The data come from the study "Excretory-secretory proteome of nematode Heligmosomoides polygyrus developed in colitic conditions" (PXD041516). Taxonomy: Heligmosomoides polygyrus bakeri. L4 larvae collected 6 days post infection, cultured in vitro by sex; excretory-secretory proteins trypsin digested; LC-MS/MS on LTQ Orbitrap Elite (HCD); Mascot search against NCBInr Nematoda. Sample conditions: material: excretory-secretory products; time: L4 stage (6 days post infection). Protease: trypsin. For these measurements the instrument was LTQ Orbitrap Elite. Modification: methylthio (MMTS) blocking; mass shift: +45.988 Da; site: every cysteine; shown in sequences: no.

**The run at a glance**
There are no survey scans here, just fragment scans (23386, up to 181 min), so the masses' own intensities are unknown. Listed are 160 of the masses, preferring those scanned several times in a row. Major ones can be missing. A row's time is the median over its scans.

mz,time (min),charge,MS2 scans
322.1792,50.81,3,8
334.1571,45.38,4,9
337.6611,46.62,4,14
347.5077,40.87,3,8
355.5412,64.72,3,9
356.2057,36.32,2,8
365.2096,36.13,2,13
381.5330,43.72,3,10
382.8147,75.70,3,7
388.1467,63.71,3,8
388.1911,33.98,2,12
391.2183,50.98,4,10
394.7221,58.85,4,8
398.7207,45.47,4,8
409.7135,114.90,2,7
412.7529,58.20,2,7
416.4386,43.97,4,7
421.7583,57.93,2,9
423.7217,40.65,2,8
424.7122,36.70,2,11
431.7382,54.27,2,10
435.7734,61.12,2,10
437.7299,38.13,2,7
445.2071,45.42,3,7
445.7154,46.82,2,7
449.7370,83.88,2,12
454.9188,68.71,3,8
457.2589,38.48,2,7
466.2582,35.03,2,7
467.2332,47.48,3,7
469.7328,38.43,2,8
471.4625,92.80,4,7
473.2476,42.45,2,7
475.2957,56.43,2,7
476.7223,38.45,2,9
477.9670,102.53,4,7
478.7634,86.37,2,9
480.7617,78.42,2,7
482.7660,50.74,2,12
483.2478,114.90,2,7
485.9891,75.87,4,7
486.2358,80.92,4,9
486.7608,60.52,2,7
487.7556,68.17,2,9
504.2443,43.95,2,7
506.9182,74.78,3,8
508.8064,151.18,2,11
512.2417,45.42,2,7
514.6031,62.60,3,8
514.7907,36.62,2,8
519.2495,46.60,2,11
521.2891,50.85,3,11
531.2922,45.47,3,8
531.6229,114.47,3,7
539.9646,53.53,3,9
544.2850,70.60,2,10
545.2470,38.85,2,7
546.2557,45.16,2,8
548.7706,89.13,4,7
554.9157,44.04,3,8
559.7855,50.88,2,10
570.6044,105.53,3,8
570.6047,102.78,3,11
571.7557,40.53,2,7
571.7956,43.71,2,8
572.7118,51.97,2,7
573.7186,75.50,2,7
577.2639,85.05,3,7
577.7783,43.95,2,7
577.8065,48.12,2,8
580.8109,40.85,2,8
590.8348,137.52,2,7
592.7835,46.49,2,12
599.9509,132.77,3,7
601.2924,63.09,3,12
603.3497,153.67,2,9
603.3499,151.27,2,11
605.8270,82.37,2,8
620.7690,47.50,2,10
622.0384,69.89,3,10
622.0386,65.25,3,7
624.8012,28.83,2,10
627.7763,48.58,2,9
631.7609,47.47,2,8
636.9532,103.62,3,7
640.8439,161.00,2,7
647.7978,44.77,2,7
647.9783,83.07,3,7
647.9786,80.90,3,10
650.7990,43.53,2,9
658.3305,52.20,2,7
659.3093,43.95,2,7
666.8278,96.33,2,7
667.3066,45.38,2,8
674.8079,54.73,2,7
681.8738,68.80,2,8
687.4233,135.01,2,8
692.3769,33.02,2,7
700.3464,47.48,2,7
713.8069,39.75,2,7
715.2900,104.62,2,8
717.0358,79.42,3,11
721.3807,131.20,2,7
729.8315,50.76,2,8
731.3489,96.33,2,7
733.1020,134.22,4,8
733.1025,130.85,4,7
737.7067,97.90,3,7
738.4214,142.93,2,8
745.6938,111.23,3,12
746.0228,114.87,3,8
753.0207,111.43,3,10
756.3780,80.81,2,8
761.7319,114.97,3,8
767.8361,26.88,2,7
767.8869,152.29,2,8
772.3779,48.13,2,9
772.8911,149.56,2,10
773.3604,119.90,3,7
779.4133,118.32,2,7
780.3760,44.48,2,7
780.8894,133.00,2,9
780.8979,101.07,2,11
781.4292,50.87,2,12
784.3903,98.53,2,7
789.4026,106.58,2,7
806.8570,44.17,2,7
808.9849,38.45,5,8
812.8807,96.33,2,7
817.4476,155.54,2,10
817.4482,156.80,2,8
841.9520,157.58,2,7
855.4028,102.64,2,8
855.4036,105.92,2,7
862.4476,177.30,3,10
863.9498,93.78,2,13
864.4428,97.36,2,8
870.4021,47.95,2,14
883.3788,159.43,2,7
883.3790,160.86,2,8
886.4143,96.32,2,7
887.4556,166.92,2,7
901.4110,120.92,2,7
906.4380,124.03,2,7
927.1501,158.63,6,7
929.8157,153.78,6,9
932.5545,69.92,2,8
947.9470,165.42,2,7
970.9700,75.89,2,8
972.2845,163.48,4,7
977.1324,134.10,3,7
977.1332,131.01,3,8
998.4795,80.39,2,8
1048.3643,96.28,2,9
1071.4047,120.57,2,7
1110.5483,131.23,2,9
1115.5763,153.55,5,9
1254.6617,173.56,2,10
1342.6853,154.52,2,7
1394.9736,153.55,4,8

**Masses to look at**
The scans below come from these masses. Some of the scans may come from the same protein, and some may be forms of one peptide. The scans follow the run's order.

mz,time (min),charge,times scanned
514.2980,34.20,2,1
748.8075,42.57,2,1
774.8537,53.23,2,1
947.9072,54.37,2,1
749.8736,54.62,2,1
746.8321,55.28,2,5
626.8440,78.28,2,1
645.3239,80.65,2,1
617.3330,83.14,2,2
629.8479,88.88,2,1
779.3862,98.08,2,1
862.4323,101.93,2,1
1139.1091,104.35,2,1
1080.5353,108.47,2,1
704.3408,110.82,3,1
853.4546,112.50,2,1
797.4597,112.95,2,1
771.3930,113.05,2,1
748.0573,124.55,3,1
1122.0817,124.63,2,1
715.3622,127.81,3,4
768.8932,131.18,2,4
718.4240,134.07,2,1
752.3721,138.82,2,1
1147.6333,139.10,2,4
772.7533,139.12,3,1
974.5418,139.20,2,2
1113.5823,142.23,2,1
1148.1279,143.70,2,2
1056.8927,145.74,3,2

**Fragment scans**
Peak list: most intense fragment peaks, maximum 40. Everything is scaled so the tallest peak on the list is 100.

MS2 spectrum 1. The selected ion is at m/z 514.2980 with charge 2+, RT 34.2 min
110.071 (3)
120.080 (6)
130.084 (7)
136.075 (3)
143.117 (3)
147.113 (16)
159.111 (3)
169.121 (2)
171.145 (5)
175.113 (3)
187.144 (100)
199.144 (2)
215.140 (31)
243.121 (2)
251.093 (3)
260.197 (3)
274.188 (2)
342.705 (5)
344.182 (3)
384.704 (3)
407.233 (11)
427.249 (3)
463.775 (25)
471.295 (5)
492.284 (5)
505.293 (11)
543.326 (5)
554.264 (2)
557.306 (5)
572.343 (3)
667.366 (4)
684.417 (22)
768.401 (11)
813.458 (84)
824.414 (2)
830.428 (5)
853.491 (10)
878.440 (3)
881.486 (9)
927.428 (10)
Fragment annotation:
ion	m/z
y(1) +K	147.113
y(2) +I	260.197
y(4) +PN	471.295
y(6) +GR	684.417
y(7) +E	813.458
y(7)^2+	407.233
y(8)^2+ +L	463.775
b(2) +TL	215.140
b(3) +E	344.182
b(5) +GR	557.306
b(7) +PN	768.401
b(7)^2+	384.704
b(8) +I	881.486
y(1)-NH3	130.084
a(2)	187.144
a(8)	853.491
parent-H2O^2+	505.293
ID: TLEGRPNIK
Confidence: very strong, 99%
Source protein: Tyrosinase_Cu-bd domain-containing protein (HPBE_LOCUS23943, A0A183GMM4)

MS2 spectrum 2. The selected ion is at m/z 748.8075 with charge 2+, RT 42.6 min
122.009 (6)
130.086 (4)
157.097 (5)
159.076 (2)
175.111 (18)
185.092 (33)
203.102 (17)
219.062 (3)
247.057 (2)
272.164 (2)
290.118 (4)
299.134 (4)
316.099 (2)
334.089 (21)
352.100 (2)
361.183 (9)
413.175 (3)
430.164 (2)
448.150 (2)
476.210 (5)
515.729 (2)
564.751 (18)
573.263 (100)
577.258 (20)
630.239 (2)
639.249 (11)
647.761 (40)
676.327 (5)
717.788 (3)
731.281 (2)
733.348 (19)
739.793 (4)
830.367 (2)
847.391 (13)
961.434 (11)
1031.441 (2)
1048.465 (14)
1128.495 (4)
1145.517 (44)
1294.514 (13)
Fragment annotation:
ion	m/z
y(3) +ADR	361.183
y(4) +D	476.210
y(5) +T	577.258
y(6) +V	676.327
y(7) +G	733.348
y(8) +N	847.391
y(9) +N	961.434
y(10) +S	1048.465
y(11) +P	1145.517
y(11)^2+	573.263
y(12) +C	1294.514
y(12)^2+	647.761
b(2) +TT	203.102
b(3) +C	352.100
y(8)-NH3	830.367
y(10)-NH3	1031.441
y(10)-H2O^2+	515.729
y(11)-NH3	1128.495
y(11)-NH3^2+	564.751
y(12)-NH3^2+	639.249
b(2)-H2O	185.092
b(3)-H2O	334.089
int. GV	157.097
int. CP-CO	219.062
int. CP	247.057
int. PSN	299.134
int. PSNN	413.175
ID: TTCPSNNGVTDADR
Confidence: very strong, 99%
Source protein: Venom allergen/ancylostoma secreted protein-like 1 isoform 3 (G4XWW5)

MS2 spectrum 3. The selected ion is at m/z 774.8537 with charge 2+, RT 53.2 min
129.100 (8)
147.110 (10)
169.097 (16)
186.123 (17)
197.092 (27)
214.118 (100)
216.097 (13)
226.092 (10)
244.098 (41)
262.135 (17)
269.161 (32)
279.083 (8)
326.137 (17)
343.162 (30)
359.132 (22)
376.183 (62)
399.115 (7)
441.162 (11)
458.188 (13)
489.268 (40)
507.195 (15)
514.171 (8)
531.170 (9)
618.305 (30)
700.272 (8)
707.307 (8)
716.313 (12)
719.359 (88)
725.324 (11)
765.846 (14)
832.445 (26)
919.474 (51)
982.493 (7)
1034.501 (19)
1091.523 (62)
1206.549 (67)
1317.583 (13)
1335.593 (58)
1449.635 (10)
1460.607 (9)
Fragment annotation:
ion	m/z
y(3) +NDK	376.183
y(4) +I	489.268
y(5) +E	618.305
y(6) +T	719.359
y(7) +I	832.445
y(8) +S	919.474
y(9) +D	1034.501
y(10) +G	1091.523
y(11) +D	1206.549
y(12) +E	1335.593
y(13) +N	1449.635
y(13)^2+	725.324
b(2) +VN	214.118
b(3) +E	343.162
b(4) +D	458.188
y(12)-H2O	1317.583
y(13)-H2O^2+	716.313
b(2)-NH3	197.092
b(3)-NH3	326.137
b(4)-NH3	441.162
a(2)	186.123
parent-H2O^2+	765.846
ID: VNEDGDSITEINDK
Confidence: very strong, 99%
Source protein: Zinc metalloproteinase (HPBE_LOCUS23422, A0A183GL53)

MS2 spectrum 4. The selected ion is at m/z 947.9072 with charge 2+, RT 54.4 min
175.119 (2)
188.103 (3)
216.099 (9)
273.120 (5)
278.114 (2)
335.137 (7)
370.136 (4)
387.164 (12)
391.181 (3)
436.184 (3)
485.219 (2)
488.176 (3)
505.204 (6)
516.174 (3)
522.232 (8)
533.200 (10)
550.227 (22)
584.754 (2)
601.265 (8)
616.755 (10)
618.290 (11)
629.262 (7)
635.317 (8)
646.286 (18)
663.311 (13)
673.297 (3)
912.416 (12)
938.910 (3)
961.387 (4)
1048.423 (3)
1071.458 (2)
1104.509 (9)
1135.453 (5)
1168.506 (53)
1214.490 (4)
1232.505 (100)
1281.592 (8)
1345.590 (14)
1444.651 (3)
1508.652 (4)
Fragment annotation:
ion	m/z
y(1) +R	175.119
y(3) +YM(ox)	485.219
y(7)	961.387
y(8) +S	1048.423
y(9) +S	1135.453
y(10) +P	1232.505
y(10)^2+	616.755
y(11) +L	1345.590
y(11)^2+	673.297
y(12) +Y	1508.652
b(2) +NT	216.099
b(3) +G	273.120
b(4) +N	387.164
b(5) +Y	550.227
b(6) +L	663.311
y(9)-CH4SO	1071.458
y(10)-CH4SO	1168.506
y(10)-H2O	1214.490
y(10)-CH4SO^2+	584.754
y(11)-CH4SO	1281.592
y(12)-CH4SO	1444.651
b(4)-NH3	370.136
b(5)-NH3	533.200
b(6)-NH3	646.286
a(2)	188.103
a(5)	522.232
a(6)	635.317
parent-H2O^2+	938.910
int. NY	278.114
int. GNY	335.137
int. TGNY	436.184
ID: NTGNYLPSSSNM(ox)QYM(ox)R
Confidence: very strong, 99%
Source protein: Venom allergen/ancylostoma secreted protein-like 1 isoform 3 (G4XWW5)

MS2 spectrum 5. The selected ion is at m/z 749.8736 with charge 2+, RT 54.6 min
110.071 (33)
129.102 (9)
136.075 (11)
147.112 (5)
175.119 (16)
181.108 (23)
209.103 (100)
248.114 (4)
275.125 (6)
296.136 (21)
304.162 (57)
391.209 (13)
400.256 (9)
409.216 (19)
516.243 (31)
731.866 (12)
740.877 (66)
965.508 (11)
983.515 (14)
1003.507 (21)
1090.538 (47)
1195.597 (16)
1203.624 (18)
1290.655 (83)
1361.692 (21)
Fragment annotation: none
ID: not identified

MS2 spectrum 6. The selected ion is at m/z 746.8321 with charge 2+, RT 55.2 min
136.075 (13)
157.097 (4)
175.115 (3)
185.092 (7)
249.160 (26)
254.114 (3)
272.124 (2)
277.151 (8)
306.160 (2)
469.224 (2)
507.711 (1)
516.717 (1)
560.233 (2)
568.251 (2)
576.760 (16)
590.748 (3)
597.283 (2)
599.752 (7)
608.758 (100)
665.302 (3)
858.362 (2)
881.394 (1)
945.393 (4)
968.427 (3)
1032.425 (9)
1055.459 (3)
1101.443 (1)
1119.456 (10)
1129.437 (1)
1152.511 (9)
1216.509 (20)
Fragment annotation:
ion	m/z
y(2) +MR	306.160
y(3) +Y	469.224
y(4) +Q	597.283
y(6) +NM(ox)	858.362
y(7) +S	945.393
y(8) +S	1032.425
y(8)^2+	516.717
y(9) +S	1119.456
y(9)^2+	560.233
y(10) +P	1216.509
y(10)^2+	608.758
y(11)^2+ +L	665.302
y(7)-CH4SO	881.394
y(8)-CH4SO	968.427
y(8)-H2O^2+	507.711
y(9)-CH4SO	1055.459
y(9)-H2O	1101.443
y(10)-CH4SO	1152.511
y(10)-CH4SO^2+	576.760
y(10)-H2O^2+	599.752
a(2)	249.160
int. PS-CO	157.097
int. PS	185.092
int. PSS-H2O	254.114
int. PSS	272.124
Y immonium	136.075
ID: YLPSSSNM(ox)QYMR
Confidence: very strong, 99%
Source protein: Venom allergen/ancylostoma secreted protein-like 1 isoform 3 (G4XWW5)

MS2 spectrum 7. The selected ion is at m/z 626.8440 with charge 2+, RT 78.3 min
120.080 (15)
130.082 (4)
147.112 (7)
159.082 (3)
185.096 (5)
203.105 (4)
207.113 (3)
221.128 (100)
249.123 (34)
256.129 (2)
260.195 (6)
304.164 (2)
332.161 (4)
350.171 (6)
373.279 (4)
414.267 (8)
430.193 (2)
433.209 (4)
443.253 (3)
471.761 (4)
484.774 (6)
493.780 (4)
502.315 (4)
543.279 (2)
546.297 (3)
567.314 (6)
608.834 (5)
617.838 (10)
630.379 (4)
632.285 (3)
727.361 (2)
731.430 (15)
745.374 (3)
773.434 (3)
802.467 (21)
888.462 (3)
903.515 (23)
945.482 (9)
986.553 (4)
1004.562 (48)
Fragment annotation:
ion	m/z
y(1) +K	147.112
y(2) +I	260.195
y(3) +I	373.279
y(4) +E	502.315
y(5) +Q	630.379
y(6) +T	731.430
y(7) +A	802.467
y(8) +T	903.515
y(9) +T	1004.562
b(2) +TF	249.123
b(3) +T	350.171
y(8)-H2O^2+	443.253
y(9)-H2O	986.553
y(9)-H2O^2+	493.780
y(10)-H2O^2+	567.314
b(3)-H2O	332.161
b(4)-H2O	433.209
a(2)	221.128
parent-H2O^2+	617.838
int. ATQE	430.193
F immonium	120.080
ID: TFTTATQEIIK
Confidence: very strong, 99%
Source protein: Venom allergen/ancylostoma secreted protein-like 1 isoform 3 (G4XWW5)

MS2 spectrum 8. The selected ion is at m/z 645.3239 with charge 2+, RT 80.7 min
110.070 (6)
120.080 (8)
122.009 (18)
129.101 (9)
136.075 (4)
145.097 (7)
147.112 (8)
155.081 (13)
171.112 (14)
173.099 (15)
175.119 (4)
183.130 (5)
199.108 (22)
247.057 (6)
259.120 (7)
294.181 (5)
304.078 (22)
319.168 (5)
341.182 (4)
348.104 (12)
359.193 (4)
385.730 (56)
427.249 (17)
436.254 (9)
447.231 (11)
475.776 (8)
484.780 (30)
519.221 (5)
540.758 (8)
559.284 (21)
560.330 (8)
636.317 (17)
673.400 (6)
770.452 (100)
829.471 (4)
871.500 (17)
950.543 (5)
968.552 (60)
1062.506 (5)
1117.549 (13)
Fragment annotation:
ion	m/z
y(1) +R	175.119
y(4) +QSG	447.231
y(6) +LI	673.400
y(7) +P	770.452
y(7)^2+	385.730
y(8) +T	871.500
y(8)^2+	436.254
y(9) +P	968.552
y(9)^2+	484.780
y(10) +C	1117.549
y(10)^2+	559.284
y(8)-H2O^2+	427.249
y(9)-H2O	950.543
y(9)-H2O^2+	475.776
b(2)-H2O	155.081
b(3)-H2O	304.078
a(2)	145.097
parent-H2O^2+	636.317
int. PT-CO	171.112
int. PT	199.108
int. CP	247.057
int. TCP	348.104
ID: ATCPTPLIQSGR
Confidence: strong, 90%
Source protein: Venom allergen/ancylostoma secreted protein-like 1 isoform 3 (G4XWW5)

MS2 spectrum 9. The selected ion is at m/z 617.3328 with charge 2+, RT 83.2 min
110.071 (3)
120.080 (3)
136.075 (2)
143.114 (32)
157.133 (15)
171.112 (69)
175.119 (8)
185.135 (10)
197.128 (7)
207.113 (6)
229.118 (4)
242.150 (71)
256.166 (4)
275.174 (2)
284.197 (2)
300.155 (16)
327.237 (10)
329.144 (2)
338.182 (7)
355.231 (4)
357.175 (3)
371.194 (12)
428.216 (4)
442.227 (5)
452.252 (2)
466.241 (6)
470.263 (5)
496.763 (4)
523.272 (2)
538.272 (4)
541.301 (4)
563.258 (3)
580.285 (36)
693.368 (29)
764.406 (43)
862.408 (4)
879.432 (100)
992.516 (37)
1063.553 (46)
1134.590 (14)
Fragment annotation:
ion	m/z
y(1) +R	175.119
y(2) +Y	338.182
y(3) +Q	466.241
y(4) +N	580.285
y(5) +I	693.368
y(6) +A	764.406
y(7) +N(deam)	879.432
y(8) +L	992.516
y(8)^2+	496.763
y(9) +A	1063.553
y(10) +A	1134.590
b(2) +VA	171.112
b(3) +A	242.150
b(4) +L	355.231
b(5) +N(deam)	470.263
b(6) +A	541.301
y(4)-NH3	563.258
y(7)-NH3	862.408
b(5)-H2O	452.252
a(4)	327.237
int. LN(deam)	229.118
int. AAL	256.166
int. ALN(deam)	300.155
int. AALN(deam)	371.194
Y immonium	136.075
ID: VAALN(deam)AINQYR
Confidence: very strong, 99%
Source protein: Venom allergen/ancylostoma secreted protein-like 1 isoform 3 (G4XWW5)

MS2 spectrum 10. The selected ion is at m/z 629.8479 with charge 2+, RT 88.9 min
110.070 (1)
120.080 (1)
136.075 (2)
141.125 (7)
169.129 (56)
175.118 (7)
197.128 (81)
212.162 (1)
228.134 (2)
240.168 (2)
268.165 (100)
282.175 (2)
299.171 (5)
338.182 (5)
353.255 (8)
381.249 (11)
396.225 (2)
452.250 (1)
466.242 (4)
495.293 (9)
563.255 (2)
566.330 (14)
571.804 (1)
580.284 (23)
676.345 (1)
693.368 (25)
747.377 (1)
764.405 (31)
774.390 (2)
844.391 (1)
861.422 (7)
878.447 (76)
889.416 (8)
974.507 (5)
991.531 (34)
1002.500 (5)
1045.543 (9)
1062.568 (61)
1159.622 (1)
Against scan 9, this peptide measures about 25.03 Da heavier. Shared peaks include that scan's y(1), y(2), y(3), y(4), y(5) and y(6). Shifted by that mass: that scan's b(5) to 495.293, b(6) to 566.330.
Fragment annotation:
ion	m/z
y(1) +R	175.118
y(2) +Y	338.182
y(3) +Q	466.242
y(4) +N	580.284
y(5) +I	693.368
y(6) +A	764.405
y(7) +N	878.447
y(8) +L	991.531
y(9) +A	1062.568
b(2) +(+26)-VA	197.128
b(3) +A	268.165
b(4) +L	381.249
b(5) +N	495.293
b(6) +A	566.330
y(4)-NH3	563.255
y(5)-NH3	676.345
y(6)-NH3	747.377
y(7)-NH3	861.422
y(8)-NH3	974.507
y(9)-NH3	1045.543
a(3)	240.168
a(4)	353.255
int. LN	228.134
int. ALN	299.171
Y immonium	136.075
ID: (+26)-VAALNAINQYR
Confidence: moderate, 80%
Also possible: anything else, very weak, 20%
Source protein: Venom allergen/ancylostoma secreted protein-like 1 isoform 3 (G4XWW5), if the peptide is right

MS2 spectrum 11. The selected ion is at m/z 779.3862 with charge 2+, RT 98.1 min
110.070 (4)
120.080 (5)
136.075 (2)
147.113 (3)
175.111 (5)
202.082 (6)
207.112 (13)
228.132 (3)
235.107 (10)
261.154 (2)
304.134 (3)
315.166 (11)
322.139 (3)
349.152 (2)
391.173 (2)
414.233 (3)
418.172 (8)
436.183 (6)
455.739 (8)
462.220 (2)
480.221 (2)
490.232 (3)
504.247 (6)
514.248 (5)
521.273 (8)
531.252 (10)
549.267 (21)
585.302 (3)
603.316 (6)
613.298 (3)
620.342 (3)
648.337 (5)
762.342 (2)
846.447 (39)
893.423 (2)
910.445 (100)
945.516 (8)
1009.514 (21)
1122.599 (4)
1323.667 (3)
Fragment annotation:
ion	m/z
y(7)	910.445
y(8) +V	1009.514
y(9) +L	1122.599
y(11) +SN	1323.667
b(2) +SF	235.107
b(3) +S	322.139
b(4) +N	436.183
b(5) +L	549.267
b(6) +V	648.337
y(7)-CH4SO	846.447
y(7)-NH3	893.423
y(8)-CH4SO	945.516
b(4)-H2O	418.172
b(5)-H2O	531.252
a(2)	207.112
a(5)	521.273
a(6)	620.342
int. SN	202.082
int. SNL	315.166
int. FSN	349.152
int. SNLV	414.233
F immonium	120.080
Y immonium	136.075
ID: SFSNLVPIM(ox)TYNR
Confidence: strong, 90%
Source protein: Zinc metalloproteinase (HPBE_LOCUS23422, A0A183GL53)

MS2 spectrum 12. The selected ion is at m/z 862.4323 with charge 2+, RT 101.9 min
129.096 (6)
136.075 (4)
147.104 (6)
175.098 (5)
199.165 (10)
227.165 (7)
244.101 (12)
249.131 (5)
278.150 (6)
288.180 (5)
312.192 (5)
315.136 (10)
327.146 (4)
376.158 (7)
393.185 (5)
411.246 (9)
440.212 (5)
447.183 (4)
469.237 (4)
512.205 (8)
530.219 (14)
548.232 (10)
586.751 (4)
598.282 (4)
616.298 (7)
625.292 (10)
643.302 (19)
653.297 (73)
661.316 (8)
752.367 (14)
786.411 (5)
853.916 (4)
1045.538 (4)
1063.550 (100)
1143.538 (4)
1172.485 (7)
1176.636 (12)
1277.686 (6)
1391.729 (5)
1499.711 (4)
Fragment annotation:
ion	m/z
y(2) +MK	278.150
y(3) +D	393.185
y(5) +PY	653.297
y(6) +V	752.367
y(9) +PTI	1063.550
y(10) +L	1176.636
y(11) +T	1277.686
y(12) +N	1391.729
b(5)	447.183
b(6) +T	548.232
b(7) +L	661.316
y(3)-NH3	376.158
y(9)-H2O	1045.538
b(6)-H2O	530.219
b(7)-H2O	643.302
parent-NH3^2+	853.916
int. TLP	312.192
Y immonium	136.075
ID: SSSANTLPTIVPYDMK
Confidence: very strong, 99%
Source protein: Zinc metalloproteinase (HPBE_LOCUS23422, A0A183GL53)

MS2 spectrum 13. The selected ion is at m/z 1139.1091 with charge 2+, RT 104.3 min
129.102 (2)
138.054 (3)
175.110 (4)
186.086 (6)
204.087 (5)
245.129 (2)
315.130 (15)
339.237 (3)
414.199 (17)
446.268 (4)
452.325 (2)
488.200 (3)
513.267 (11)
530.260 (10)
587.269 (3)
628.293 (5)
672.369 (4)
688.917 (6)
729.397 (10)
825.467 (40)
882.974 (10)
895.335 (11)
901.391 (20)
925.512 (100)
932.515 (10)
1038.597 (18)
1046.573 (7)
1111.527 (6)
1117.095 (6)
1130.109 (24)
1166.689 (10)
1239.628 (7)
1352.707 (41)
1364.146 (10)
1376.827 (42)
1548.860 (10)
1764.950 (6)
Fragment annotation:
ion	m/z
y(4)	446.268
y(6) +PE	672.369
y(9) +PVG	925.512
y(10) +I	1038.597
y(11) +K	1166.689
y(13) +PI	1376.827
y(13)^2+	688.917
y(16)^2+ +TGD	825.467
y(17) +D	1764.950
y(17)^2+	882.974
y(18)^2+ +V	932.515
y(20)^2+ +EV	1046.573
b(2) +GQ	186.086
b(3) +E	315.130
b(4) +V	414.199
b(5) +V	513.267
b(6) +D	628.293
b(9) +TGD	901.391
b(11) +PI	1111.527
b(12) +K	1239.628
b(13) +I	1352.707
parent-H2O^2+	1130.109
int. PIK	339.237
int. PIKI	452.325
ID: GQEVVDTGDPIKIPVGPETLGR
Confidence: very strong, 99%
Source protein: ATP synthase subunit beta (A0A8L8KAB7)

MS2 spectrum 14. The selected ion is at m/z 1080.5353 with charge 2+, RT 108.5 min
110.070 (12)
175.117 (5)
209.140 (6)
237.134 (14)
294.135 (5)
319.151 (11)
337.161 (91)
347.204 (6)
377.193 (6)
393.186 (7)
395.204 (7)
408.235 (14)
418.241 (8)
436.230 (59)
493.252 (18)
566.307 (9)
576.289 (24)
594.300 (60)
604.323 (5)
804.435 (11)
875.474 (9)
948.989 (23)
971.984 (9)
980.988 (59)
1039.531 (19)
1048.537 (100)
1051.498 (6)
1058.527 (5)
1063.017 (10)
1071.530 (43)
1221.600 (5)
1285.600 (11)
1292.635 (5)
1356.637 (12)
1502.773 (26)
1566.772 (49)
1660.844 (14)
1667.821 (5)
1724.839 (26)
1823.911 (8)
Fragment annotation:
ion	m/z
y(1) +R	175.117
y(3) +AT	347.204
y(4) +A	418.241
y(5) +W	604.323
y(9)	1051.498
y(11) +SF	1285.600
y(12) +A	1356.637
y(14) +PI	1566.772
y(15) +T	1667.821
y(16) +G	1724.839
y(17) +V	1823.911
y(18)^2+ +H	980.988
b(3) +AQH	337.161
b(4) +V	436.230
b(5) +G	493.252
b(6) +T	594.300
b(8) +PI	804.435
b(9) +A	875.474
y(11)-CH4SO	1221.600
y(12)-CH4SO	1292.635
y(14)-CH4SO	1502.773
y(16)-CH4SO	1660.844
y(18)-CH4SO^2+	948.989
y(18)-H2O^2+	971.984
b(3)-H2O	319.151
b(6)-H2O	576.289
a(4)	408.235
a(6)	566.307
parent-CH4SO^2+	1048.537
parent-H2O^2+	1071.530
int. HV-CO	209.140
int. HV	237.134
int. HVGT	395.204
H immonium	110.070
ID: AQHVGTPIASFTQM(ox)AWAATR
Confidence: very strong, 99%
Source protein: Venom allergen/ancylostoma secreted protein-like 1 isoform 3 (G4XWW5)

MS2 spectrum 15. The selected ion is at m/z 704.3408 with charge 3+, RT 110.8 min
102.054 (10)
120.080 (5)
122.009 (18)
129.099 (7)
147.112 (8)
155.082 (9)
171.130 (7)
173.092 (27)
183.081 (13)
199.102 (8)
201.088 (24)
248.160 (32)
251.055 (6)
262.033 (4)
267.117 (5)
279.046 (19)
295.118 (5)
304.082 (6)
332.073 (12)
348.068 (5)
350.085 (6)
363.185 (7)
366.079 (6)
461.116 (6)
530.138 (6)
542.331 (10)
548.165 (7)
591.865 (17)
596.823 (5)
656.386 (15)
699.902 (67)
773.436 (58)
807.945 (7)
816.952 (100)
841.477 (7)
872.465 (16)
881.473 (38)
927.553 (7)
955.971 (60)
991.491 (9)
Fragment annotation:
ion	m/z
y(1) +K	147.112
y(2) +T	248.160
y(3) +D	363.185
y(9)	927.553
y(10)^2+ +R	542.331
y(11)^2+ +V	591.865
y(12)^2+ +E	656.386
y(13)^2+ +S	699.902
y(14)^2+ +F	773.436
y(15)^2+ +S	816.952
y(16)^2+ +E	881.473
y(17)^2+ +C	955.971
y(18)^2+ +A	991.491
b(2) +EA	201.088
b(3) +C	350.085
y(15)-H2O^2+	807.945
y(16)-H2O^2+	872.465
b(3)-H2O	332.073
b(4)-H2O	461.116
a(1)	102.054
a(2)	173.092
int. CE	279.046
int. CES-H2O	348.068
int. CES	366.079
F immonium	120.080
ID: EACESFSEVRPIGIALDTK
Confidence: very strong, 99%
Source protein: pyruvate kinase (HPBE_LOCUS18775, A0A183G9X9)

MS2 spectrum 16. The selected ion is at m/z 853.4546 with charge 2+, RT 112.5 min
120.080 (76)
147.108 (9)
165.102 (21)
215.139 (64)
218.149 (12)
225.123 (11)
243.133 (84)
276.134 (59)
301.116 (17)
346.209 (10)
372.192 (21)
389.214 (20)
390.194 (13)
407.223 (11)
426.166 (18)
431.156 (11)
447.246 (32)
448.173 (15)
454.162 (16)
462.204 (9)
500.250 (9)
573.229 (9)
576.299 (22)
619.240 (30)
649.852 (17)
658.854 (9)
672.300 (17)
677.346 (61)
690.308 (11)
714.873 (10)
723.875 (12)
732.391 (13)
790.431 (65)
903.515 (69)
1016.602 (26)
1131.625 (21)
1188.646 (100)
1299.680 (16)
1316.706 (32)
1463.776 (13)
Fragment annotation:
ion	m/z
y(2) +AK	218.149
y(3) +Q	346.209
y(5) +ET	576.299
y(6) +T	677.346
y(7) +L	790.431
y(8) +L	903.515
y(9) +I	1016.602
y(10) +D	1131.625
y(11) +G	1188.646
y(12) +Q	1316.706
y(12)^2+	658.854
y(13) +F	1463.776
y(13)^2+	732.391
b(2) +EL	243.133
b(6)	690.308
y(12)-NH3	1299.680
y(12)-H2O^2+	649.852
y(13)-NH3^2+	723.875
b(2)-H2O	225.123
b(3)-H2O	372.192
b(4)-H2O	500.250
b(6)-H2O	672.300
a(2)	215.139
int. FQ	276.134
int. QGD	301.116
F immonium	120.080
ID: ELFQGDILLTETQAK
Confidence: very strong, 99%
Source protein: Zinc metalloproteinase (HPBE_LOCUS23422, A0A183GL53)

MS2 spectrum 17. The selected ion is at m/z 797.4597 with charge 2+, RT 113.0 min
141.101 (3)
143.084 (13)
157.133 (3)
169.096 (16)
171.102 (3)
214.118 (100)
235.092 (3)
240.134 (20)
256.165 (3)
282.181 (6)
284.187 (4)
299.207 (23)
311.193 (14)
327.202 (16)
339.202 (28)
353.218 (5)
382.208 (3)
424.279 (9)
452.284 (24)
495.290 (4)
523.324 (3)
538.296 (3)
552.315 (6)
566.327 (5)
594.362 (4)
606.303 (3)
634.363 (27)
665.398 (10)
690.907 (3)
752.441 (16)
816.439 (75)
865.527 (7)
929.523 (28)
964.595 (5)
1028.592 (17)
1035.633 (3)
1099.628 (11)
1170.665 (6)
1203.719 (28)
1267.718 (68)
Fragment annotation:
ion	m/z
y(5)	606.303
y(7) +PL	816.439
y(8) +L	929.523
y(9) +V	1028.592
y(10) +A	1099.628
y(11) +A	1170.665
y(12) +P	1267.718
y(12)^2+	634.363
y(13)^2+ +L	690.907
b(3) +AAA	214.118
b(4) +L	327.202
b(6) +PA	495.290
b(7) +A	566.327
b(8) +V	665.398
y(7)-CH4SO	752.441
y(8)-CH4SO	865.527
y(9)-CH4SO	964.595
y(10)-CH4SO	1035.633
y(12)-CH4SO	1203.719
a(4)	299.207
int. PA-CO	141.101
int. PA	169.096
int. PAA	240.134
int. AAL	256.165
int. ALP	282.181
int. PAAV	339.202
int. AALP	353.218
int. PLGN	382.208
int. PAAVL	452.284
ID: AAALPAAVLPLGNM(ox)IR
Confidence: very strong, 98%
Source protein: Venom allergen/ancylostoma secreted protein-like 1 isoform 3 (G4XWW5)

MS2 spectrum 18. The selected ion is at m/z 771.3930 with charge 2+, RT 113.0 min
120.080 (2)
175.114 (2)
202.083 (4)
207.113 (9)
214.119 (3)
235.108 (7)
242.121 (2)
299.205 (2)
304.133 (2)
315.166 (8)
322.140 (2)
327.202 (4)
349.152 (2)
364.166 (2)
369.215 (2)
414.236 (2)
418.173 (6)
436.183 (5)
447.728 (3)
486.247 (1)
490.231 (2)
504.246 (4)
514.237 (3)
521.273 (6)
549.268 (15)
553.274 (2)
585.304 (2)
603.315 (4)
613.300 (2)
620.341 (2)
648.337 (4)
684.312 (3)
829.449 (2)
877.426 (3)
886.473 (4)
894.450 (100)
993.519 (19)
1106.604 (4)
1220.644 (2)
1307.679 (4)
Relative to scan 11, the neutral mass is about 15.99 Da lighter. The peaks in common include that scan's b(2), b(3), b(4), b(5) and b(6). Shifted by that mass: that scan's y(7) to 894.450, y(8) to 993.519, y(9) to 1106.604, y(11) to 1307.679.
Fragment annotation:
ion	m/z
y(4)	553.274
y(5) +M	684.312
y(7) +PI	894.450
y(7)^2+	447.728
y(8) +V	993.519
y(9) +L	1106.604
y(10) +N	1220.644
y(11) +S	1307.679
b(2) +SF	235.108
b(3) +S	322.140
b(4) +N	436.183
b(5) +L	549.268
b(6) +V	648.337
y(7)-NH3	877.426
b(3)-H2O	304.133
b(4)-H2O	418.173
a(2)	207.113
a(5)	521.273
a(6)	620.341
int. SN	202.083
int. SNL	315.166
int. NLV	327.202
int. FSN	349.152
int. SNLV	414.236
F immonium	120.080
ID: SFSNLVPIMTYNR
Confidence: very strong, 99%
Source protein: Zinc metalloproteinase (HPBE_LOCUS23422, A0A183GL53)

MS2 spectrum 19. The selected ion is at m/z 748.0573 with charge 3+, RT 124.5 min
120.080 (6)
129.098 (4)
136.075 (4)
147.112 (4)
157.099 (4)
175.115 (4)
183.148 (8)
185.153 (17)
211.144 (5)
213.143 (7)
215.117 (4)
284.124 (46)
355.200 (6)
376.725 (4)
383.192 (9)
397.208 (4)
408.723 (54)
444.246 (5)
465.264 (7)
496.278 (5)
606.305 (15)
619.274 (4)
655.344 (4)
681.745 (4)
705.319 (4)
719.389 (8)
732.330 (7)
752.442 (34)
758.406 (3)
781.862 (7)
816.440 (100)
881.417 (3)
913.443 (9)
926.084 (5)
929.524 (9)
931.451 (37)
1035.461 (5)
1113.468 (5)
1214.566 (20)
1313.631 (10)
Fragment annotation:
ion	m/z
y(5)	606.305
y(6) +L	719.389
y(7) +P	816.440
y(7)^2+	408.723
y(8) +L	929.524
y(8)^2+	465.264
b(6)	619.274
b(10)	931.451
b(13) +PAD	1214.566
b(14) +V	1313.631
y(7)-CH4SO	752.442
y(7)-CH4SO^2+	376.725
b(10)-H2O	913.443
int. LP-CO	183.148
int. LP	211.144
int. EGP	284.124
int. PADV	383.192
int. LPAD	397.208
int. PADVL	496.278
Y immonium	136.075
ID: YEGPTAGAALPADVLPLGNM(ox)IR
Confidence: strong, 90%
Source protein: a variant or close relative of Venom allergen/ancylostoma secreted protein-like 1 isoform 3 (G4XWW5)

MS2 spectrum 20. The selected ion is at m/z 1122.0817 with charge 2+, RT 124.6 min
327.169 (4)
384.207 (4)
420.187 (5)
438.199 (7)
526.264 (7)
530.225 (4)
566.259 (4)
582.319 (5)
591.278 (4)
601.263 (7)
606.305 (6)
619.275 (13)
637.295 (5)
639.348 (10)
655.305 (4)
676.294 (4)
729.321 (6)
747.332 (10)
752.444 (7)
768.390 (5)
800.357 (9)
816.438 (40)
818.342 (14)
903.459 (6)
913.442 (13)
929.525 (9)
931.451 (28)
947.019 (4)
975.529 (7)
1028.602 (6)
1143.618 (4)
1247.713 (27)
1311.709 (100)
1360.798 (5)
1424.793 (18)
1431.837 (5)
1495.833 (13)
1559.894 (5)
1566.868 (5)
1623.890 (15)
Fragment annotation:
ion	m/z
y(5)	606.305
y(7) +PL	816.438
y(8) +L	929.525
y(9) +V	1028.602
y(10) +D	1143.618
y(12) +PA	1311.709
y(13) +L	1424.793
y(14) +A	1495.833
y(15) +A	1566.868
y(16) +G	1623.890
y(19)^2+ +PTA	947.019
y(20)^2+ +G	975.529
b(6)	619.275
b(7) +G	676.294
b(8) +A	747.332
b(10) +AL	931.451
y(7)-CH4SO	752.444
y(12)-CH4SO	1247.713
y(13)-CH4SO	1360.798
y(14)-CH4SO	1431.837
y(16)-CH4SO	1559.894
b(5)-H2O	530.225
b(6)-H2O	601.263
b(8)-H2O	729.321
b(9)-H2O	800.357
b(10)-H2O	913.442
a(6)	591.278
a(10)	903.459
int. GPTA	327.169
ID: YEGPTAGAALPADVLPLGNM(ox)IR isolated at M+1
Confidence: strong, 95%
Source protein: a variant or close relative of Venom allergen/ancylostoma secreted protein-like 1 isoform 3 (G4XWW5)

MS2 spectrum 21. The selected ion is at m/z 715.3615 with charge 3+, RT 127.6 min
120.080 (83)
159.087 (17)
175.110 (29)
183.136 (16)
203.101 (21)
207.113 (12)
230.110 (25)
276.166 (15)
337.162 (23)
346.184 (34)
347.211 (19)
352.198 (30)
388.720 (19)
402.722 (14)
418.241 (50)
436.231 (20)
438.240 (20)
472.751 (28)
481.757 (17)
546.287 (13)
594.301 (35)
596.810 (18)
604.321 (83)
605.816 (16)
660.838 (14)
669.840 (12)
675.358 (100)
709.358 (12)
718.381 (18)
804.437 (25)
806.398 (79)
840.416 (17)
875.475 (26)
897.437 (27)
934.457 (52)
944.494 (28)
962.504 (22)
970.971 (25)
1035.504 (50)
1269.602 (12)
Against scan 14, this peptide measures about 15.99 Da lighter. Recurring here: that scan's b(3), b(4), b(6), b(8), b(9), y(4) and y(5). Moved by the same mass: that scan's y(9) to 1035.504, y(11) to 1269.602.
Fragment annotation:
ion	m/z
y(2) +TR	276.166
y(4) +AA	418.241
y(5) +W	604.321
y(6) +A	675.358
y(7) +M	806.398
y(8) +Q	934.457
y(9) +T	1035.504
y(11) +SF	1269.602
b(3) +AQH	337.162
b(4) +V	436.231
b(6) +GT	594.301
b(7)^2+ +P	346.184
b(8) +I	804.437
b(8)^2+	402.722
b(9) +A	875.475
b(9)^2+	438.240
b(10) +S	962.504
b(10)^2+	481.757
b(12)^2+ +FT	605.816
b(13)^2+ +Q	669.840
b(10)-H2O	944.494
b(10)-H2O^2+	472.751
b(11)-H2O^2+	546.287
b(12)-H2O^2+	596.810
b(13)-H2O^2+	660.838
parent-H2O^3+	709.358
F immonium	120.080
ID: AQHVGTPIASFTQMAWAATR
Confidence: very strong, 99%
Source protein: Venom allergen/ancylostoma secreted protein-like 1 isoform 3 (G4XWW5)

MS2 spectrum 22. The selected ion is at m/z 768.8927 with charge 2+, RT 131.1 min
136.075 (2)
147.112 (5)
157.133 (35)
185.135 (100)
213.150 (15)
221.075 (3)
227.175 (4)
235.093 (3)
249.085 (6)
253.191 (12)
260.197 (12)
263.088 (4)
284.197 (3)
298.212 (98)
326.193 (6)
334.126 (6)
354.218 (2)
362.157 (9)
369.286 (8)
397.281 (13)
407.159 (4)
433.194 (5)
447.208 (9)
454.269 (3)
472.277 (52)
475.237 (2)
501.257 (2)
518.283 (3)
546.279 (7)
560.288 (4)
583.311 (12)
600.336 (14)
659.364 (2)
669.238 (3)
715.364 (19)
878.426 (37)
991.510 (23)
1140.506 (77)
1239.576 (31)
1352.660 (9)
Fragment annotation:
ion	m/z
y(1) +K	147.112
y(2) +L	260.197
y(4) +PD	472.277
y(5) +Q	600.336
y(6) +D	715.364
y(7) +Y	878.426
y(8) +L	991.510
y(9) +C	1140.506
y(10) +V	1239.576
y(11) +L	1352.660
b(3) +ALL	298.212
b(4) +V	397.281
b(5) +C	546.279
b(6) +L	659.364
y(4)-H2O	454.269
y(5)-NH3	583.311
a(2)	157.133
a(4)	369.286
a(5)	518.283
int. LL	227.175
int. CL-CO	235.093
int. CL	263.088
int. LVC	362.157
int. YDQ	407.159
int. LLVC	475.237
Y immonium	136.075
ID: ALLVCLYDQPDLK
Confidence: very strong, 99%
Source protein: Venom allergen/ancylostoma secreted protein-like 1 isoform 3 (G4XWW5)

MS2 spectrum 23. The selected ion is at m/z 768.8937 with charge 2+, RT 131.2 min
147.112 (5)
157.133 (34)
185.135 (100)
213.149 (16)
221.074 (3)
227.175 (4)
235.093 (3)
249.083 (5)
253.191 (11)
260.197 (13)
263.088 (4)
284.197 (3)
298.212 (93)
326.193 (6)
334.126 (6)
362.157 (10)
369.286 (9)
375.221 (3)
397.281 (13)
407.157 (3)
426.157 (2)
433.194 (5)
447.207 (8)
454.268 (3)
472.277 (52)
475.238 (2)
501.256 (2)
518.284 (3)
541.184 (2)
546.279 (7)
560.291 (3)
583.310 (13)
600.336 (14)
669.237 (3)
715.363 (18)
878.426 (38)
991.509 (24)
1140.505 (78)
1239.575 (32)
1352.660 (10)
Same precursor as scan 22 and at about the same time. Shared peaks include that scan's y(4), y(5), y(6), y(7), y(8), y(9), y(10) and y(11).
Fragment annotation:
ion	m/z
y(1) +K	147.112
y(2) +L	260.197
y(3) +D	375.221
y(4) +P	472.277
y(5) +Q	600.336
y(6) +D	715.363
y(7) +Y	878.426
y(8) +L	991.509
y(9) +C	1140.505
y(10) +V	1239.575
y(11) +L	1352.660
b(3) +ALL	298.212
b(4) +V	397.281
b(5) +C	546.279
y(4)-H2O	454.268
y(5)-NH3	583.310
a(2)	157.133
a(4)	369.286
a(5)	518.284
int. LL	227.175
int. CL-CO	235.093
int. CL	263.088
int. LVC	362.157
int. YDQ	407.157
int. LLVC	475.238
ID: ALLVCLYDQPDLK
Confidence: very strong, 99%
Source protein: Venom allergen/ancylostoma secreted protein-like 1 isoform 3 (G4XWW5)

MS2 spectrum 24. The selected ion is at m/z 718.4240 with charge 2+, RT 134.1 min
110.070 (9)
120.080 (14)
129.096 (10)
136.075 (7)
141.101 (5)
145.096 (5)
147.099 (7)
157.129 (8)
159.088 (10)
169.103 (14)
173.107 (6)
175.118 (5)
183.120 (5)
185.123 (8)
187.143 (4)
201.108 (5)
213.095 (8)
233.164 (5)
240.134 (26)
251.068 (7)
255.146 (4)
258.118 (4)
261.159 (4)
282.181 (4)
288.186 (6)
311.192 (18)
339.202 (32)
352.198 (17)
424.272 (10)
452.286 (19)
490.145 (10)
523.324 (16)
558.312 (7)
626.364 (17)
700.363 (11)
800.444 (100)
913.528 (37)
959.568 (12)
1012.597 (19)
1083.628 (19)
Fragment annotation:
ion	m/z
y(1) +R	175.118
y(7)	800.444
y(8) +L	913.528
y(9) +V	1012.597
y(10) +A	1083.628
y(12)^2+ +PA	626.364
b(3) +ALP	282.181
b(6) +AAV	523.324
int. PAA	240.134
int. PAAV	339.202
int. PAAVL	452.286
ID: ALPAAVLPLGNMIR
Confidence: very strong, 99%
Source protein: Venom allergen/ancylostoma secreted protein-like 1 isoform 3 (G4XWW5)

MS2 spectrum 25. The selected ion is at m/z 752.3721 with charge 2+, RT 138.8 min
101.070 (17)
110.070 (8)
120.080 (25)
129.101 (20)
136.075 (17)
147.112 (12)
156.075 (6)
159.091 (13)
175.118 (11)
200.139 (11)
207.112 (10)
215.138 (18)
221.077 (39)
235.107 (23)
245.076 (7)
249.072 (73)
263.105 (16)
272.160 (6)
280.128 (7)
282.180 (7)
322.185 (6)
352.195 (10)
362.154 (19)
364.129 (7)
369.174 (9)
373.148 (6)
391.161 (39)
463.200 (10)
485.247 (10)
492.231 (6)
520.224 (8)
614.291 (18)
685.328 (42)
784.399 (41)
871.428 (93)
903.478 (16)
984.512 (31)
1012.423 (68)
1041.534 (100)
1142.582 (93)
Fragment annotation:
ion	m/z
y(1) +R	175.118
y(2) +F	322.185
y(3) +Y	485.247
y(4) +E	614.291
y(5) +A	685.328
y(6) +V	784.399
y(7) +S	871.428
y(8) +L	984.512
y(9) +G	1041.534
y(10) +T	1142.582
b(2) +VC	249.072
b(3) +L	362.154
b(4) +T	463.200
b(5) +G	520.224
a(2)	221.077
a(5)	492.231
int. LT	215.138
int. LTG	272.160
F immonium	120.080
Y immonium	136.075
ID: VCLTGLSVAEYFR
Confidence: very strong, 99%
Source protein: ATP synthase subunit beta (A0A8L8KAB7)

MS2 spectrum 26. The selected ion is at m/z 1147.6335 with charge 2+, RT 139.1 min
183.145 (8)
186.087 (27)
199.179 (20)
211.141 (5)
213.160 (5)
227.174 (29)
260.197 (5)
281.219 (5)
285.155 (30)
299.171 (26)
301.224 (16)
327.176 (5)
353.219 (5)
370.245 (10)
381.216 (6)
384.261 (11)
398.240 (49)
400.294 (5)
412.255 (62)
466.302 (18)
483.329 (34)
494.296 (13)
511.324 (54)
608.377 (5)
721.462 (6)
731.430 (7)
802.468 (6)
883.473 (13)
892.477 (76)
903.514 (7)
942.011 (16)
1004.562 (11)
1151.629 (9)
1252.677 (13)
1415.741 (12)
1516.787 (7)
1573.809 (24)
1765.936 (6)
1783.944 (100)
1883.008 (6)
Relative to scan 7, the neutral mass is about 1041.58 Da heavier. Shared peaks include scan 7's y(2), y(6), y(7), y(8) and y(9).
Fragment annotation:
ion	m/z
y(2) +IK	260.197
y(6)	731.430
y(7) +A	802.468
y(8) +T	903.514
y(9) +T	1004.562
y(10) +F	1151.629
y(11) +T	1252.677
y(12) +Y	1415.741
y(13) +T	1516.787
y(14) +G	1573.809
y(16) +PI	1783.944
y(16)^2+	892.477
y(17) +V	1883.008
y(17)^2+	942.011
b(2) +LI	227.174
b(4) +GQ	412.255
b(5) +V	511.324
b(6) +P	608.377
b(7) +I	721.462
y(16)-H2O	1765.936
y(16)-H2O^2+	883.473
b(5)-NH3	494.296
a(2)	199.179
a(4)	384.261
a(5)	483.329
int. GQ	186.087
int. GQV	285.155
int. IGQ	299.171
int. IGQV	398.240
ID: LIGQVPIGTYTFTTATQEIIK
Confidence: very strong, 99%
Source protein: Venom allergen/ancylostoma secreted protein-like 1 isoform 3 (G4XWW5)

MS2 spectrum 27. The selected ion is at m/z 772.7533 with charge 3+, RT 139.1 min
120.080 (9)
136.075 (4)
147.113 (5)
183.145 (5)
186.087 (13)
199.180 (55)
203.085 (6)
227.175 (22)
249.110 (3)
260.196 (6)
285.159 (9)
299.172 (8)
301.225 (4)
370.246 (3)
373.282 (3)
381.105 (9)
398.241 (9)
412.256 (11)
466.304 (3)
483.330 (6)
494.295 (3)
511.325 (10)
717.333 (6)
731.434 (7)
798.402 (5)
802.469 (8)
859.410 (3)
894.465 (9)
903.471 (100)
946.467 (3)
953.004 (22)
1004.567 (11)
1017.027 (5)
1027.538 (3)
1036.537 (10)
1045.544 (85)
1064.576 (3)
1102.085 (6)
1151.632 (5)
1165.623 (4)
Fragment annotation: none
ID: unidentified

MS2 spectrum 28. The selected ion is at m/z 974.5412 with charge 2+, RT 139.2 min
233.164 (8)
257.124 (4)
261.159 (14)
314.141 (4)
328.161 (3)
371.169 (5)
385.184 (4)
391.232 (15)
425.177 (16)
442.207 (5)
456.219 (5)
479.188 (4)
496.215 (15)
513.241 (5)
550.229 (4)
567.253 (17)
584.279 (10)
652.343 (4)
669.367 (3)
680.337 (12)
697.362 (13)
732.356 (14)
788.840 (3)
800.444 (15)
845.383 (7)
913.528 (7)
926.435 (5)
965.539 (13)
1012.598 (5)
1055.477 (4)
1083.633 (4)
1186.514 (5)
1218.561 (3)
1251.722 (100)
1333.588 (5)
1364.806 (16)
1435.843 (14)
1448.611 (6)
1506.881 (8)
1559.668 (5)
Relative to scan 24, the neutral mass is about 512.23 Da heavier. Recurring here: that scan's y(7), y(8), y(9) and y(10).
Fragment annotation:
ion	m/z
y(7)	800.444
y(8) +L	913.528
y(9) +V	1012.598
y(10) +A	1083.633
y(12) +PA	1251.722
y(13) +L	1364.806
y(14) +A	1435.843
y(15) +A	1506.881
b(3) +QGA	257.124
b(4) +N	371.169
b(5) +A	442.207
b(6) +A	513.241
b(7) +A	584.279
b(8) +L	697.362
b(5)-NH3	425.177
b(6)-NH3	496.215
b(7)-NH3	567.253
b(8)-NH3	680.337
a(8)	669.367
parent-H2O^2+	965.539
int. ANAA	328.161
ID: QGANAAALPAAVLPLGNMIR
Confidence: very strong, 99%
Source protein: Venom allergen/ancylostoma secreted protein-like 1 isoform 3 (G4XWW5)

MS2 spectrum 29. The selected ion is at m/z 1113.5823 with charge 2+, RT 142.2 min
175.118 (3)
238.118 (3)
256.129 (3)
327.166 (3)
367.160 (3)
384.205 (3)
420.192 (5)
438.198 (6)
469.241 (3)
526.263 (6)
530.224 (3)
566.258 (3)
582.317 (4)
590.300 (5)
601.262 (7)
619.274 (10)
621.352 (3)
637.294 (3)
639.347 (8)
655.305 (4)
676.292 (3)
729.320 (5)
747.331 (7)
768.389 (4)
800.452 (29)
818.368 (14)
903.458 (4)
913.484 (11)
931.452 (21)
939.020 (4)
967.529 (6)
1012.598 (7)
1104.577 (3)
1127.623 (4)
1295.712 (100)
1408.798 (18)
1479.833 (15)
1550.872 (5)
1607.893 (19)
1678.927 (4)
Fragment annotation:
ion	m/z
y(1) +R	175.118
y(9)	1012.598
y(10) +D	1127.623
y(12) +PA	1295.712
y(13) +L	1408.798
y(14) +A	1479.833
y(15) +A	1550.872
y(16) +G	1607.893
y(17) +A	1678.927
y(19)^2+ +PT	939.020
y(20)^2+ +G	967.529
b(6)	619.274
b(7) +G	676.292
b(8) +A	747.331
b(9) +A	818.368
b(10) +L	931.452
b(5)-H2O	530.224
b(6)-H2O	601.262
b(8)-H2O	729.320
a(10)	903.458
parent-H2O^2+	1104.577
int. GPT-H2O	238.118
int. GPT	256.129
int. GPTA	327.166
int. PTAGAA	469.241
ID: YEGPTAGAALPADVLPLGNMIR
Confidence: very strong, 99%
Source protein: a variant or close relative of Venom allergen/ancylostoma secreted protein-like 1 isoform 3 (G4XWW5)

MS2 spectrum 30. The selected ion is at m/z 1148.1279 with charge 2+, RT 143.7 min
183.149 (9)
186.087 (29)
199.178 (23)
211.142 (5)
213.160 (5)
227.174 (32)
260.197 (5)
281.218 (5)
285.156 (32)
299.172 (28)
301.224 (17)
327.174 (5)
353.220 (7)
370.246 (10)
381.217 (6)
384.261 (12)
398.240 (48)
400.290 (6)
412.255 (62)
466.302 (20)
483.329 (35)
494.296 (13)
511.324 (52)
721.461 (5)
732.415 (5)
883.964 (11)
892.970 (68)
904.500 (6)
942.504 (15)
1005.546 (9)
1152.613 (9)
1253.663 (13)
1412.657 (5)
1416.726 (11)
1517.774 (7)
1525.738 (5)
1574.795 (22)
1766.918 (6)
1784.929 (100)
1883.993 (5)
Against scan 26, this peptide measures about 0.99 Da heavier. The peaks in common include scan 26's b(2), b(4), b(5), b(7) and y(2). Shifted by that mass: scan 26's y(6) to 732.415, y(8) to 904.500, y(9) to 1005.546, y(10) to 1152.613, y(11) to 1253.663.
Fragment annotation:
ion	m/z
y(2) +IK	260.197
y(6)	732.415
y(8) +TA	904.500
y(9) +T	1005.546
y(10) +F	1152.613
y(11) +T	1253.663
y(12) +Y	1416.726
y(13) +T	1517.774
y(14) +G	1574.795
y(16) +PI	1784.929
y(16)^2+	892.970
y(17) +V	1883.993
y(17)^2+	942.504
b(2) +LI	227.174
b(4) +GQ	412.255
b(5) +V	511.324
b(7) +PI	721.461
y(16)-H2O	1766.918
y(16)-H2O^2+	883.964
b(5)-NH3	494.296
a(2)	199.178
a(4)	384.261
a(5)	483.329
int. PI-CO	183.149
int. GQ	186.087
int. PI	211.142
int. GQV	285.156
int. IGQ	299.172
int. IGQV	398.240
ID: LIGQVPIGTYTFTTATQ(deam)EIIK
Confidence: strong, 95%
Source protein: Venom allergen/ancylostoma secreted protein-like 1 isoform 3 (G4XWW5)

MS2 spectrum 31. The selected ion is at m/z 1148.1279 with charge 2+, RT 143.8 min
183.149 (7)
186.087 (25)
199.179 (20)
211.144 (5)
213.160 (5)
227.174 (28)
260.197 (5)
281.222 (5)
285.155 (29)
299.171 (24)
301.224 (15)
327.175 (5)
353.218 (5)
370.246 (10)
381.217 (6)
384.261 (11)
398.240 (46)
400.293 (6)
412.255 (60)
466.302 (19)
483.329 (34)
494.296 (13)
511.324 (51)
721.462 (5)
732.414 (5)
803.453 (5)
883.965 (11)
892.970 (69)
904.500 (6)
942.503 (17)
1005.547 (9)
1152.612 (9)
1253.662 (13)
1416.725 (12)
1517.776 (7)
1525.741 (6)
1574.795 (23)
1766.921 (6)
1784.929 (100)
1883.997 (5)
Same precursor as scan 30 and at about the same time. The peaks in common include scan 30's y(11), y(12), y(13), y(14), y(16), y(16)^2+, y(17) and y(17)^2+.
Fragment annotation:
ion	m/z
y(2) +IK	260.197
y(6)	732.414
y(7) +A	803.453
y(8) +T	904.500
y(9) +T	1005.547
y(10) +F	1152.612
y(11) +T	1253.662
y(12) +Y	1416.725
y(13) +T	1517.776
y(14) +G	1574.795
y(16) +PI	1784.929
y(16)^2+	892.970
y(17) +V	1883.997
y(17)^2+	942.503
b(2) +LI	227.174
b(4) +GQ	412.255
b(5) +V	511.324
b(7) +PI	721.462
y(16)-H2O	1766.921
y(16)-H2O^2+	883.965
b(5)-NH3	494.296
a(2)	199.179
a(4)	384.261
a(5)	483.329
int. PI-CO	183.149
int. GQ	186.087
int. PI	211.144
int. GQV	285.155
int. IGQ	299.171
int. IGQV	398.240
ID: LIGQVPIGTYTFTTATQ(deam)EIIK
Confidence: strong, 95%
Source protein: Venom allergen/ancylostoma secreted protein-like 1 isoform 3 (G4XWW5)

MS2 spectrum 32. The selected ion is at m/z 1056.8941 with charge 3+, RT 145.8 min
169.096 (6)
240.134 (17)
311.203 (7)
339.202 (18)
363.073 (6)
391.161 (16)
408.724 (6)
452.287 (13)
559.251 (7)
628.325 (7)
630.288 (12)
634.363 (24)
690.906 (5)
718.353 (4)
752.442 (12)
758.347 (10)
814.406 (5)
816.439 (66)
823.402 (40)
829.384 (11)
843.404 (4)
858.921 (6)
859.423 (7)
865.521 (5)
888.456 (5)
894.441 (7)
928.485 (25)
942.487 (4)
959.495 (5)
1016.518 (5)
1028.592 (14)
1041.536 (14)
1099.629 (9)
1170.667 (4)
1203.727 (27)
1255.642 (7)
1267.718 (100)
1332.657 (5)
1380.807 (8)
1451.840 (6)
Fragment annotation:
ion	m/z
y(7)	816.439
y(7)^2+	408.724
y(9) +VL	1028.592
y(10) +A	1099.629
y(11) +A	1170.667
y(12) +P	1267.718
y(12)^2+	634.363
y(13) +L	1380.807
y(13)^2+	690.906
y(14) +A	1451.840
b(3) +FDQ	391.161
b(5) +PA	559.251
b(6) +A	630.288
b(8) +GA	758.347
b(9) +A	829.384
b(11) +VL	1041.536
b(13) +YQ	1332.657
y(7)-CH4SO	752.442
y(8)-CH4SO	865.521
y(12)-CH4SO	1203.727
int. PA	169.096
int. PAA	240.134
int. PAAV	339.202
int. PAAVL	452.287
ID: FDQPAAGAAVLYQGANAAALPAAVLPLGNM(ox)IR isolated at M+1
Confidence: moderate, 75%
Also possible: FDQPAAGAAVLYQGANAAALPAAVLP(ox)LGNMIR isolated at M+1, very weak, 15%
Source protein: Venom allergen/ancylostoma secreted protein-like 1 isoform 3 (G4XWW5)

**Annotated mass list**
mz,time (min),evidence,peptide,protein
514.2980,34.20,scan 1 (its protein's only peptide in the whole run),TLEGRPNIK,Tyrosinase_Cu-bd domain-containing protein (A0A183GMM4) (rests on one peptide)
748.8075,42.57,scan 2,TTCPSNNGVTDADR,Venom allergen/ancylostoma secreted protein-like 1 isoform 3 (G4XWW5)
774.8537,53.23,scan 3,VNEDGDSITEINDK,Zinc metalloproteinase (A0A183GL53)
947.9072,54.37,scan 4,NTGNYLPSSSNM(ox)QYM(ox)R,Venom allergen/ancylostoma secreted protein-like 1 isoform 3 (G4XWW5)
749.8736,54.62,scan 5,unknown,-
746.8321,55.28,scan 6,YLPSSSNM(ox)QYMR,Venom allergen/ancylostoma secreted protein-like 1 isoform 3 (G4XWW5)
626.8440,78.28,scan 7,TFTTATQEIIK,Venom allergen/ancylostoma secreted protein-like 1 isoform 3 (G4XWW5)
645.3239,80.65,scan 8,ATCPTPLIQSGR,Venom allergen/ancylostoma secreted protein-like 1 isoform 3 (G4XWW5)
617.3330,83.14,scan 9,VAALN(deam)AINQYR,Venom allergen/ancylostoma secreted protein-like 1 isoform 3 (G4XWW5)
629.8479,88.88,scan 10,(+26)-VAALNAINQYR (uncertain),"Venom allergen/ancylostoma secreted protein-like 1 isoform 3 (G4XWW5), if the peptide is right"
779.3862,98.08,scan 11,SFSNLVPIM(ox)TYNR,Zinc metalloproteinase (A0A183GL53)
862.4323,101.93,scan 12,SSSANTLPTIVPYDMK,Zinc metalloproteinase (A0A183GL53)
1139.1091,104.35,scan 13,GQEVVDTGDPIKIPVGPETLGR,ATP synthase subunit beta (A0A8L8KAB7)
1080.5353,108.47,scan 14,AQHVGTPIASFTQM(ox)AWAATR,Venom allergen/ancylostoma secreted protein-like 1 isoform 3 (G4XWW5)
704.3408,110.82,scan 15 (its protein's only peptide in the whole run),EACESFSEVRPIGIALDTK,pyruvate kinase (A0A183G9X9) (rests on one peptide)
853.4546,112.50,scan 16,ELFQGDILLTETQAK,Zinc metalloproteinase (A0A183GL53)
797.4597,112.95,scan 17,AAALPAAVLPLGNM(ox)IR,Venom allergen/ancylostoma secreted protein-like 1 isoform 3 (G4XWW5)
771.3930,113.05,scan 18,SFSNLVPIMTYNR,Zinc metalloproteinase (A0A183GL53)
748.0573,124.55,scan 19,YEGPTAGAALPADVLPLGNM(ox)IR,a variant or close relative of Venom allergen/ancylostoma secreted protein-like 1 isoform 3 (G4XWW5)
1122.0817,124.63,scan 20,YEGPTAGAALPADVLPLGNM(ox)IR isolated at M+1,a variant or close relative of Venom allergen/ancylostoma secreted protein-like 1 isoform 3 (G4XWW5)
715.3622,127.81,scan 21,AQHVGTPIASFTQMAWAATR,Venom allergen/ancylostoma secreted protein-like 1 isoform 3 (G4XWW5)
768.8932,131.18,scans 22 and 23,ALLVCLYDQPDLK,Venom allergen/ancylostoma secreted protein-like 1 isoform 3 (G4XWW5)
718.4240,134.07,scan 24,ALPAAVLPLGNMIR,Venom allergen/ancylostoma secreted protein-like 1 isoform 3 (G4XWW5)
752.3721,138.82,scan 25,VCLTGLSVAEYFR,ATP synthase subunit beta (A0A8L8KAB7)
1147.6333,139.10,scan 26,LIGQVPIGTYTFTTATQEIIK,Venom allergen/ancylostoma secreted protein-like 1 isoform 3 (G4XWW5)
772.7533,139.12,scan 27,unknown,-
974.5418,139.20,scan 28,QGANAAALPAAVLPLGNMIR,Venom allergen/ancylostoma secreted protein-like 1 isoform 3 (G4XWW5)
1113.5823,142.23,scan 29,YEGPTAGAALPADVLPLGNMIR,a variant or close relative of Venom allergen/ancylostoma secreted protein-like 1 isoform 3 (G4XWW5)
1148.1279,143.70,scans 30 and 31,LIGQVPIGTYTFTTATQ(deam)EIIK,Venom allergen/ancylostoma secreted protein-like 1 isoform 3 (G4XWW5)
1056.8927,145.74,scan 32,FDQPAAGAAVLYQGANAAALPAAVLPLGNM(ox)IR isolated at M+1 (site uncertain),Venom allergen/ancylostoma secreted protein-like 1 isoform 3 (G4XWW5)

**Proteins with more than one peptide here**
- Scans 2, 4, 6, 7, 8, 9, 14, 17, 19, 20, 21, 22, 23, 24, 26, 28, 29, 30, 31 and 32: 14 peptides of Venom allergen/ancylostoma secreted protein-like 1 isoform 3 (G4XWW5) or of its close relatives. Scan 10 may belong here too.
- Scans 3, 11, 12, 16 and 18: 4 peptides of Zinc metalloproteinase (HPBE_LOCUS23422, A0A183GL53). These scans cover residues 43-56, 62-76, 252-267 and 425-437 of its 498 residues.
- Scans 13 and 25: 2 peptides of ATP synthase subunit beta (A0A8L8KAB7). These scans cover residues 89-110 and 249-261 of its 495 residues.